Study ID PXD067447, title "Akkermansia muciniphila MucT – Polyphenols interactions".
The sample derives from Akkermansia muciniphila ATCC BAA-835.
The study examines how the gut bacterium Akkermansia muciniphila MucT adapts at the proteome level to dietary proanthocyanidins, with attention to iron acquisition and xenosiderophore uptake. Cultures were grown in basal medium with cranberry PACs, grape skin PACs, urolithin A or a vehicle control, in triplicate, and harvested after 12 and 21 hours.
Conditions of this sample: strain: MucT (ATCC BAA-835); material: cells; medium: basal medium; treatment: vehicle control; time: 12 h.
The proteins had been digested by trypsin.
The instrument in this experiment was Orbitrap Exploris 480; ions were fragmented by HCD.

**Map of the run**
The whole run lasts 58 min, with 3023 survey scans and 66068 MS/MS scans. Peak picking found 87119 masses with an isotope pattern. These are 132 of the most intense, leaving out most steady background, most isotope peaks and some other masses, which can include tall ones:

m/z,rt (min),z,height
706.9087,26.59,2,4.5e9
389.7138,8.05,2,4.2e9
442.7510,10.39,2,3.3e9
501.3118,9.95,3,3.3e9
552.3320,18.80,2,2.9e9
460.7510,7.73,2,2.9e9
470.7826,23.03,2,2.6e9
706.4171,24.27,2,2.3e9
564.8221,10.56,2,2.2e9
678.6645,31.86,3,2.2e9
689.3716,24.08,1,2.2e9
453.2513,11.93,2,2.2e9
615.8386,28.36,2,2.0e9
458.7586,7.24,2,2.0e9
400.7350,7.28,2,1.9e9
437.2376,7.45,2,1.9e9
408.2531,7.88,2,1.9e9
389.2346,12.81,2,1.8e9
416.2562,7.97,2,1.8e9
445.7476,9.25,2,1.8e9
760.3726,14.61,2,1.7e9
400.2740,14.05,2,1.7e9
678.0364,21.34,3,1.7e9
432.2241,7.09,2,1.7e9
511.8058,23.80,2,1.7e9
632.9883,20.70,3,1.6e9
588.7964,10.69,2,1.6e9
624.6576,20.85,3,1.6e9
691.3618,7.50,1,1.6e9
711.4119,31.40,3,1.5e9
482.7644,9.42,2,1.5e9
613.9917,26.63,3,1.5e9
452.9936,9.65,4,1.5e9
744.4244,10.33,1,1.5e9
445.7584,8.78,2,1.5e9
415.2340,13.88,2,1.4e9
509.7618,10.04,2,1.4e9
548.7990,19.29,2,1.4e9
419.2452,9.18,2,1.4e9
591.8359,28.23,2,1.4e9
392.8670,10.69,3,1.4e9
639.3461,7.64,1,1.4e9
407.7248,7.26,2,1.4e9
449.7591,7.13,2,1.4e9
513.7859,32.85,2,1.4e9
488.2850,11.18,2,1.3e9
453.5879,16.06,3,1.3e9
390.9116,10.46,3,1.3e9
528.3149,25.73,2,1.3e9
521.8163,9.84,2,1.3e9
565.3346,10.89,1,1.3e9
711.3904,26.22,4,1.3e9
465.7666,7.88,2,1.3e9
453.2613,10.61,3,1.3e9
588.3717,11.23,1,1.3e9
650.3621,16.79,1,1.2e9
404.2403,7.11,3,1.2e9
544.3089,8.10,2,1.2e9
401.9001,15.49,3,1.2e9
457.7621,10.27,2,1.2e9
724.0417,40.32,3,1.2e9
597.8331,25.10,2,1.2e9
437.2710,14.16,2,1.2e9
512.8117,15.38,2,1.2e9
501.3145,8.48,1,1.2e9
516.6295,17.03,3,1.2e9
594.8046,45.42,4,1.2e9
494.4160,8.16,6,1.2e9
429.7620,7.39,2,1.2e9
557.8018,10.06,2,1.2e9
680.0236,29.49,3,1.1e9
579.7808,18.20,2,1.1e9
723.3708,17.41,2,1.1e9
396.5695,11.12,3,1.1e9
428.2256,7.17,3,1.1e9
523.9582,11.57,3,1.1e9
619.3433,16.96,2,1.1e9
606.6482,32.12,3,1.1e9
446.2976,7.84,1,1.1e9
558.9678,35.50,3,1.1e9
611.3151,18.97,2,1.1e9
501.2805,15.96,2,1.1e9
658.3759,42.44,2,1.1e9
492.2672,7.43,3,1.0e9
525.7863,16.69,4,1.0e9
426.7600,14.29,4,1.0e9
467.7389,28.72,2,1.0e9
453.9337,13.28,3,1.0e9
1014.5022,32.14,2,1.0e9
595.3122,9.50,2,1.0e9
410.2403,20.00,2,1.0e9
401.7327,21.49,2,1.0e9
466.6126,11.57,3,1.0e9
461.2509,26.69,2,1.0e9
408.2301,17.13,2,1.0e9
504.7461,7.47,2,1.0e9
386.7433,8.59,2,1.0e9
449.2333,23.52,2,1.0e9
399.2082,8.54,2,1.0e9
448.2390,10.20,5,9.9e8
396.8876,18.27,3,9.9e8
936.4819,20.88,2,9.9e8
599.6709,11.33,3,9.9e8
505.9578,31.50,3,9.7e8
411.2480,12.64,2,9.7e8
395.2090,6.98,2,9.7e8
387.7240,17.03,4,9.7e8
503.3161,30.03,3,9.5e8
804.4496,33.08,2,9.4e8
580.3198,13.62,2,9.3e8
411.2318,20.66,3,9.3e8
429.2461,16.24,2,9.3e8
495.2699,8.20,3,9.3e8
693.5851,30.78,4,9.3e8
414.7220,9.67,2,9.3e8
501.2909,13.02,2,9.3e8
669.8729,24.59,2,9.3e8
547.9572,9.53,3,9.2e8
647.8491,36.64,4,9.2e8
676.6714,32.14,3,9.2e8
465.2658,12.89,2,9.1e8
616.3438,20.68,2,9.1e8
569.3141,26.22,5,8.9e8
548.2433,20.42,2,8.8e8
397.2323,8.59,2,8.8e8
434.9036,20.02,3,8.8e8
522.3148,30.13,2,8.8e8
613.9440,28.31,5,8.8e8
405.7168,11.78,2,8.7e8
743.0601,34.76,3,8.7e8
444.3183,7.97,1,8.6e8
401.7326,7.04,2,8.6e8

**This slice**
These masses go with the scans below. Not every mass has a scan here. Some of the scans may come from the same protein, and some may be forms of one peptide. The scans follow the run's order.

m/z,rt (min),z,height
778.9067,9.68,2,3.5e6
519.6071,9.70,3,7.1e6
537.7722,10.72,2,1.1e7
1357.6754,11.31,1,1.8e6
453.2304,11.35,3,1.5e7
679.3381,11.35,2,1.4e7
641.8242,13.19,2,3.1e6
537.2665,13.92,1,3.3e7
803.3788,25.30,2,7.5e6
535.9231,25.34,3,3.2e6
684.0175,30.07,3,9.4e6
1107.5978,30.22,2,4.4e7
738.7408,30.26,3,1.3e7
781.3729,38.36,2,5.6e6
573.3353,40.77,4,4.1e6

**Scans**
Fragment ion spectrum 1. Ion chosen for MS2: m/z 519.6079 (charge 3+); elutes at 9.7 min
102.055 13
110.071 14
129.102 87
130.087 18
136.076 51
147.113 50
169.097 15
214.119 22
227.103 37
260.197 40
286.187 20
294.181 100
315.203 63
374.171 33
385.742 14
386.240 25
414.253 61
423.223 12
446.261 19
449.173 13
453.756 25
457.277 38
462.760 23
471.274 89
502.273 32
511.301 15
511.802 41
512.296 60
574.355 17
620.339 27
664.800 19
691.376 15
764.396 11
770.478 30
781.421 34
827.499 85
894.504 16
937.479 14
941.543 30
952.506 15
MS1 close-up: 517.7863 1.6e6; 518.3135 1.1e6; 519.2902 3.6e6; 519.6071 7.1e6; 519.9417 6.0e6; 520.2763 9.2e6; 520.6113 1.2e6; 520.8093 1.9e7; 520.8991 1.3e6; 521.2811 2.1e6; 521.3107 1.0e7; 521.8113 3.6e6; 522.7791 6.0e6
Interpretation: AKAHTVEEAYAAPAK
Estimated probability: 90%
From: Type I restriction enzyme endonuclease subunit (Amuc_1913, B2UNL0)
Ions assigned:
imm. E	102.055
imm. H	110.071
y1-H2O	129.102
y1-NH3	130.087
imm. Y	136.076
y1	147.113
y3	315.203
y4	386.240
y5	457.277
y6	620.339
y7	691.376
b9	937.479

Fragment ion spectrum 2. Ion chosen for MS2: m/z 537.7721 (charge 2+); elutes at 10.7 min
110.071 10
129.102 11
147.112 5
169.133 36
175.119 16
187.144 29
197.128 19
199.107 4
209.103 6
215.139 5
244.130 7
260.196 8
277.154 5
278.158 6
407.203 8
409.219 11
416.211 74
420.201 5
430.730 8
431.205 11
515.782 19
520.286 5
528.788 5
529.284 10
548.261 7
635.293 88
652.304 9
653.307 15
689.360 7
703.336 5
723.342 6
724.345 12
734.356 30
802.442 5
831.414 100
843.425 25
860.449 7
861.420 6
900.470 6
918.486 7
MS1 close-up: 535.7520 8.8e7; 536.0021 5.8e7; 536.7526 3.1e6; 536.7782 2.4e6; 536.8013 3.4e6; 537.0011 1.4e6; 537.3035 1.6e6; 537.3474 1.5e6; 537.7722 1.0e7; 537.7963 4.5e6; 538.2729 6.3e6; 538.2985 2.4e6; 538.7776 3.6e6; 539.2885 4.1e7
Interpretation: SGVPVSQAC[+71.0371]R
Estimated probability: 75%
From: Type I restriction enzyme endonuclease subunit (Amuc_1913, B2UNL0), if the peptide is right
Ions assigned:
internal VP-CO	169.133
y1	175.119
internal VP	197.128
b3	244.130
y7-H2O++	407.203
y7++	416.211
y3	420.201
y4	548.261
y5	635.293
y6	734.356
y7	831.414

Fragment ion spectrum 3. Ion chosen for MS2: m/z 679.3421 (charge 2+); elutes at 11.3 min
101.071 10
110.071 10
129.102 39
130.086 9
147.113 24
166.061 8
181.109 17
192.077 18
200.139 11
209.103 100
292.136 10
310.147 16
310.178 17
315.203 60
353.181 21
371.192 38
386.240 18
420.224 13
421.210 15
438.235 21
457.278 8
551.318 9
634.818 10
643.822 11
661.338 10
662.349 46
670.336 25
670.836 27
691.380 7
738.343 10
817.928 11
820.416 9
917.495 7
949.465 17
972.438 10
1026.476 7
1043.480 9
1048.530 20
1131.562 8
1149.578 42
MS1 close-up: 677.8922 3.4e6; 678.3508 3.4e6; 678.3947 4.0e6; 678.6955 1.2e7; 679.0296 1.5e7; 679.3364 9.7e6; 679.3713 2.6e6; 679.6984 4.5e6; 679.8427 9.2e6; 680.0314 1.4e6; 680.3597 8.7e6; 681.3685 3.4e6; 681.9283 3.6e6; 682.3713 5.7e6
Against scan 1, this peptide measures about 199.13 Da lighter. The peaks in common include that scan's y1, y3, y4, y5 and y7. Shifted by that mass: scan 1's b9 to 738.343 (b7 here).
Interpretation: AHTVEEAYAAPAK
Estimated probability: 99%
From: Type I restriction enzyme endonuclease subunit (Amuc_1913, B2UNL0)
Ions assigned:
imm. H	110.071
y1-H2O	129.102
y1-NH3	130.086
y1	147.113
a2	181.109
y2-H2O	200.139
b2	209.103
b3	310.147
y3	315.203
y4	386.240
y5	457.278
y12-H2O++	634.818
y12++	643.822
prec-H2O++	670.336
prec-H2O++ isotope	670.836
y7	691.380
b7	738.343
y8	820.416
y9	949.465
b9	972.438
b10	1043.480
y10	1048.530
y11-H2O	1131.562
y11	1149.578

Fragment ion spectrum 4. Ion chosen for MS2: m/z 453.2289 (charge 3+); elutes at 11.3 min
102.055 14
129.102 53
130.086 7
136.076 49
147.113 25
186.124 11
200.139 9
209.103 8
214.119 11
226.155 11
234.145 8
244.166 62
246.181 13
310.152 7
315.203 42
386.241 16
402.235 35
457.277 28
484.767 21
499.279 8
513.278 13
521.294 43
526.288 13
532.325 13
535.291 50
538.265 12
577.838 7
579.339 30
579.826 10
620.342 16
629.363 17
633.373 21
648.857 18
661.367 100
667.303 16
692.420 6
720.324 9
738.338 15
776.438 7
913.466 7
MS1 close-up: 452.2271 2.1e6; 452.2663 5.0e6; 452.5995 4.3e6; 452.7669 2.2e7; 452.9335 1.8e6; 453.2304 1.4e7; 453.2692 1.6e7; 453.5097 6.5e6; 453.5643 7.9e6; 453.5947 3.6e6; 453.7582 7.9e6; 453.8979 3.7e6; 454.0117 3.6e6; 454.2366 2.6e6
Same neutral mass as scan 3, at another charge and at about the same time. Recurring here: that scan's b2, b3, b7, y1, y3, y4 and y5.
Interpretation: AHTVEEAYAAPAK
Estimated probability: 98%
From: Type I restriction enzyme endonuclease subunit (Amuc_1913, B2UNL0)
Ions assigned:
imm. E	102.055
y1-H2O	129.102
y1-NH3	130.086
imm. Y	136.076
y1	147.113
y2-H2O	200.139
b2	209.103
b3	310.152
y3	315.203
y4	386.241
y5	457.277
b5	538.265
y6	620.342
b6	667.303
b7-H2O	720.324
b7	738.338

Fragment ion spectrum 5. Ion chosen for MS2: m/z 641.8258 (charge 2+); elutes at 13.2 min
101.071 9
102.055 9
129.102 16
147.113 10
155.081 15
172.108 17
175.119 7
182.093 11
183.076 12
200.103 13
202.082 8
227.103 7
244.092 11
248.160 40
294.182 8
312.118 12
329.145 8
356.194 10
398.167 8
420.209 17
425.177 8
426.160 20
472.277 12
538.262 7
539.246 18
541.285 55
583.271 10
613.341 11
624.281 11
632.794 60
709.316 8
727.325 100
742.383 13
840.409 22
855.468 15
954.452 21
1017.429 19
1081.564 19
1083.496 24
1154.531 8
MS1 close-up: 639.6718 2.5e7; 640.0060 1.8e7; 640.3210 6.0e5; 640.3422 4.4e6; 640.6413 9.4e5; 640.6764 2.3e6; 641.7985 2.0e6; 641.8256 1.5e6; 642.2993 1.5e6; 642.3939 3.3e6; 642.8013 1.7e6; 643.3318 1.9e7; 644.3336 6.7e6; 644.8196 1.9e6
Interpretation: SNPELEHTSLR
Estimated probability: 99%
From: Integrase family protein (Amuc_1659, B2UM34)
Ions assigned:
imm. E	102.055
y1	175.119
b2	202.082
y9++	541.285
y5	613.341
y6	742.383
y7	855.468
y9	1081.564
Another precursor seems to contribute: QAENISGYGDTK, charge 2, m/z 641.80; its peaks: y1 147.113, b2 200.103, y2 248.160, b3 329.145, y4 420.209, y5 583.271, y7 727.325, y8 840.409, y9 954.452, y10 1083.496, y11 1154.531

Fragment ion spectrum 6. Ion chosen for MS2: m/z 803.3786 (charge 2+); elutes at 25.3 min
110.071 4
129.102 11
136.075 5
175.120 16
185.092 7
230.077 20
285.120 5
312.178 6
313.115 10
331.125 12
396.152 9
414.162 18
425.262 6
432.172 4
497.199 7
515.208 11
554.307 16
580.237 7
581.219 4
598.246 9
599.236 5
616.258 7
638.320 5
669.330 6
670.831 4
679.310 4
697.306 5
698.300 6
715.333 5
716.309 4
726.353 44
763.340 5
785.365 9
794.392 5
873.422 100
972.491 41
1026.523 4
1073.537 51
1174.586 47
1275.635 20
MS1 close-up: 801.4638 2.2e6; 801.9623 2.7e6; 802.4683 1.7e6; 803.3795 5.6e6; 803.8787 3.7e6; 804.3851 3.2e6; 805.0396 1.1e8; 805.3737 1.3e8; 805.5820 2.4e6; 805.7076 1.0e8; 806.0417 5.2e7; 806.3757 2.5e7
Interpretation: DNTTTTVFGDELHR
Estimated probability: 99%
From: Type I restriction enzyme endonuclease subunit (Amuc_1913, B2UNL0)
Ions assigned:
imm. H	110.071
y1	175.120
b2	230.077
y2	312.178
b3-H2O	313.115
b3	331.125
b4-H2O	414.162
y3	425.262
b4	432.172
b5-H2O	515.208
y4	554.307
b6-H2O	616.258
y11++	638.320
y5	669.330
b7-H2O	715.333
y6	726.353
y7	873.422
y8	972.491
y9	1073.537
y10	1174.586
y11	1275.635

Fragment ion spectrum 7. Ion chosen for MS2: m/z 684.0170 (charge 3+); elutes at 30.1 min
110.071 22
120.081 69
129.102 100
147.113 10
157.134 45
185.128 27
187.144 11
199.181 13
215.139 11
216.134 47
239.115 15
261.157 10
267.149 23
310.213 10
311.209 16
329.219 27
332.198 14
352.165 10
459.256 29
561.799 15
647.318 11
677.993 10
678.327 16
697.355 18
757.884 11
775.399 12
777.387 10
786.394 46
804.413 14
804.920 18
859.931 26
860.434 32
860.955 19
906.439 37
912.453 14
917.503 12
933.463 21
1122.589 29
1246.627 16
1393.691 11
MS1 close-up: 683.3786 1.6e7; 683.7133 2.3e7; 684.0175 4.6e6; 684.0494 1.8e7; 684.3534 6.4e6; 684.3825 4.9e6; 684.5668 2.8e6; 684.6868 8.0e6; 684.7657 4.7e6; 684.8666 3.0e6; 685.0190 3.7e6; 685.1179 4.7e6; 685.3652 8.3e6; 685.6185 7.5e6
Interpretation: AIFFGFSGTPIHEENQKK
Estimated probability: 90%
From: Type I restriction enzyme endonuclease subunit (Amuc_1913, B2UNL0)
Ions assigned:
imm. H	110.071
imm. F	120.081
y1-H2O	129.102
y1	147.113
a2	157.134
b2	185.128
b3	332.198
internal FFG	352.165
y9++	561.799
y13++	757.884
y6	775.399
y14-H2O++	777.387
y14++	786.394
y15++	859.931
y15++ isotope	860.434
y7	912.453
y16++	933.463
y9	1122.589

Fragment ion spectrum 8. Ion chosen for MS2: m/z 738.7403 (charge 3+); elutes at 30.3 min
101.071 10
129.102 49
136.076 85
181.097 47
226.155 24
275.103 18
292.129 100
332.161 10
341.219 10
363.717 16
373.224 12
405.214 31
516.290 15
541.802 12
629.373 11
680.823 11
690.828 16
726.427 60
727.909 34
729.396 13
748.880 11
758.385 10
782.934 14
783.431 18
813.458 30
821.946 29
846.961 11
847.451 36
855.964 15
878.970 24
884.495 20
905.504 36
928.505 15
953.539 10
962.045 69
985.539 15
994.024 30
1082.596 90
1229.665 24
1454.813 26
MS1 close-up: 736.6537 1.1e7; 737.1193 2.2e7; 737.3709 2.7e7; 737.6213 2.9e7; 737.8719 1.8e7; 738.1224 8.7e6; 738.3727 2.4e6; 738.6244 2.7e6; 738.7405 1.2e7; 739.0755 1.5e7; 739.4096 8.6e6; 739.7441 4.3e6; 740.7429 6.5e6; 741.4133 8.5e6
Interpretation: YQIVQQPKFPTASPLLNNR
Estimated probability: 99%
From: Type I restriction enzyme endonuclease subunit (Amuc_1913, B2UNL0)
Ions assigned:
imm. Q	101.071
imm. Y	136.076
internal PK	226.155
b2-NH3	275.103
b2	292.129
internal QIV	341.219
y6++	363.717
internal PKF	373.224
b3	405.214
y4	516.290
y10++	541.802
y5	629.373
y6	726.427
y13++	727.909
y14-H2O++	782.934
y14-NH3++	783.431
y7	813.458
y15-H2O++	846.961
y15-NH3++	847.451
y15++	855.964
y8	884.495
y16++	905.504
y17-NH3++	953.539
y17++	962.045
b8	985.539
y10	1082.596
b10	1229.665
y13	1454.813

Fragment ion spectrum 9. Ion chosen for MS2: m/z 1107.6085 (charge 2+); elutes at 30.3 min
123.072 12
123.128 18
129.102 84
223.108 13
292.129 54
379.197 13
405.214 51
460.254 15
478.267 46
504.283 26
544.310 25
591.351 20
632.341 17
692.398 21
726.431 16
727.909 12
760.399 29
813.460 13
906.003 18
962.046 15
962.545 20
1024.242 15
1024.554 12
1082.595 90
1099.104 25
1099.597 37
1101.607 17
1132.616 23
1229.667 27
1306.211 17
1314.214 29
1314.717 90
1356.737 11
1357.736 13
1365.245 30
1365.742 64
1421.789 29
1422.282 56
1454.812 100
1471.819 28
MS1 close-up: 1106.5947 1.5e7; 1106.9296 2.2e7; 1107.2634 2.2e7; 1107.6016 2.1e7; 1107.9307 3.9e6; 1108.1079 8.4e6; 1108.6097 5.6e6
Same neutral mass as scan 8, at another charge and at about the same time. The peaks in common include that scan's b3, b10, y6, y7, y10, y13, y13++ and y17++.
Interpretation: YQIVQQPKFPTASPLLNNR
Estimated probability: 99%
From: Type I restriction enzyme endonuclease subunit (Amuc_1913, B2UNL0)
Ions assigned:
b2	292.129
b3	405.214
b4	504.283
b5	632.341
y6	726.431
y13++	727.909
b6	760.399
y7	813.460
y17++	962.046
y17++ isotope	962.545
y10	1082.595
b9	1132.616
b10	1229.667
y13	1454.812
Another precursor seems to contribute: SYKVLTPEEAASLIKHGHHIGLSGFTPAGTAK, charge 3, m/z 1106.60; its peaks: b3 379.197, b4 478.267, y6 544.310, b5 591.351, b6 692.398, y14 1356.737

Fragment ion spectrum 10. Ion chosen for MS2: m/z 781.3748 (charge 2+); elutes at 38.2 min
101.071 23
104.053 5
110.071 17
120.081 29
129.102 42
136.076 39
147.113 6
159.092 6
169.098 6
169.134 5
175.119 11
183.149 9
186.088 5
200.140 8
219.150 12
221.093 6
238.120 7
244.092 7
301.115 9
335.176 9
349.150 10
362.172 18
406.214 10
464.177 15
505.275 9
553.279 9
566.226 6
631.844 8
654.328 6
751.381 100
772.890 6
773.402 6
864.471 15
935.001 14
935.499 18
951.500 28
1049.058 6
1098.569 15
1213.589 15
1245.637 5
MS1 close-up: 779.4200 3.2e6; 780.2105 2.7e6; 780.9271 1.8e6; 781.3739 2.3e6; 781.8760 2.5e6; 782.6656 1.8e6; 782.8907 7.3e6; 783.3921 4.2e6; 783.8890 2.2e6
Interpretation: YGQDFSIPTFAGMK
Estimated probability: 99%
From: Type I restriction enzyme endonuclease subunit (Amuc_1913, B2UNL0)
Ions assigned:
imm. Q	101.071
imm. M	104.053
imm. F	120.081
y1-H2O	129.102
imm. Y	136.076
y1	147.113
internal GQ	186.088
b2	221.093
internal QD	244.092
internal GQD	301.115
y3	335.176
b3	349.150
y4	406.214
b4	464.177
y5	553.279
y6	654.328
y7	751.381
y8	864.471
y9	951.500
y10	1098.569
y11	1213.589

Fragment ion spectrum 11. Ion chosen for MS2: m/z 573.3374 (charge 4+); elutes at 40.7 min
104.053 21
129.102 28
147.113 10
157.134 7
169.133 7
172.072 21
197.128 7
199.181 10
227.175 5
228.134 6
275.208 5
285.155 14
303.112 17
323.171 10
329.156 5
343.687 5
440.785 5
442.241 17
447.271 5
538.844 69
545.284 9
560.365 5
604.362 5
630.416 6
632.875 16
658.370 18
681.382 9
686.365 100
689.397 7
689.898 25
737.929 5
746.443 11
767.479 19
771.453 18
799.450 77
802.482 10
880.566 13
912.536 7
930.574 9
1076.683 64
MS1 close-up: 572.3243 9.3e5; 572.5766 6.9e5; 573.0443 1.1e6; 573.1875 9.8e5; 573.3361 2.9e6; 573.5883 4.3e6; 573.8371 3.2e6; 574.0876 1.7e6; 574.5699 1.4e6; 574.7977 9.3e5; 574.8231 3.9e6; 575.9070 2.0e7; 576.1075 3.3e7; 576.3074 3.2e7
Interpretation: RGDLMLLINGMPVIHIELKK
Estimated probability: 99%
From: Type I restriction enzyme endonuclease subunit (Amuc_1913, B2UNL0)
Ions assigned:
imm. M	104.053
y1-H2O	129.102
y1	147.113
internal PV-CO	169.133
internal NG	172.072
internal PV	197.128
internal LL-CO	199.181
internal LL	227.175
internal IN	228.134
y2	275.208
internal ING	285.155
internal NGM	303.112
b3	329.156
b6++	343.687
y7++	440.785
b4	442.241
internal PVIH	447.271
y9++	538.844
y10++	604.362
y5	630.416
y11++	632.875
a6	658.370
y12-NH3++	681.382
b6	686.365
internal PVIHIE	689.397
y12++	689.898
y13-NH3++	737.929
y13++	746.443
y6	767.479
a7	771.453
b7	799.450
y7	880.566
b8	912.536
y9	1076.683

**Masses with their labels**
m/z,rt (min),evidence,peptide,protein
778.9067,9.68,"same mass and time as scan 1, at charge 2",AKAHTVEEAYAAPAK,Type I restriction enzyme endonuclease subunit (B2UNL0)
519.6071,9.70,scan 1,AKAHTVEEAYAAPAK,Type I restriction enzyme endonuclease subunit (B2UNL0)
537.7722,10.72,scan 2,SGVPVSQAC[+71.0371]R (uncertain),"Type I restriction enzyme endonuclease subunit (B2UNL0), if the peptide is right"
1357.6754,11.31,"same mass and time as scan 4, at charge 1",AHTVEEAYAAPAK,Type I restriction enzyme endonuclease subunit (B2UNL0)
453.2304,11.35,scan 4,AHTVEEAYAAPAK,Type I restriction enzyme endonuclease subunit (B2UNL0)
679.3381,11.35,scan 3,AHTVEEAYAAPAK,Type I restriction enzyme endonuclease subunit (B2UNL0)
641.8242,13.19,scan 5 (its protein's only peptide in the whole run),SNPELEHTSLR,Integrase family protein (B2UM34) (rests on one peptide)
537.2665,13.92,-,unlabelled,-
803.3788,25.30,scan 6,DNTTTTVFGDELHR,Type I restriction enzyme endonuclease subunit (B2UNL0)
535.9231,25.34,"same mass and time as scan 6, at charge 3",DNTTTTVFGDELHR,Type I restriction enzyme endonuclease subunit (B2UNL0)
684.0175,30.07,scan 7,AIFFGFSGTPIHEENQKK,Type I restriction enzyme endonuclease subunit (B2UNL0)
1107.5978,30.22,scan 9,YQIVQQPKFPTASPLLNNR,Type I restriction enzyme endonuclease subunit (B2UNL0)
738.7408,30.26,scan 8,YQIVQQPKFPTASPLLNNR,Type I restriction enzyme endonuclease subunit (B2UNL0)
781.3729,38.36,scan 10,YGQDFSIPTFAGMK,Type I restriction enzyme endonuclease subunit (B2UNL0)
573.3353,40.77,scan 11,RGDLMLLINGMPVIHIELKK,Type I restriction enzyme endonuclease subunit (B2UNL0)

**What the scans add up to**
- Scans 1, 3, 4, 6, 7, 8, 9, 10 and 11: 7 peptides of Type I restriction enzyme endonuclease subunit (Amuc_1913, B2UNL0). These scans cover residues 122-160, 428-459, 496-510 and 631-644 of its 1039 residues. Scan 2 may belong here too.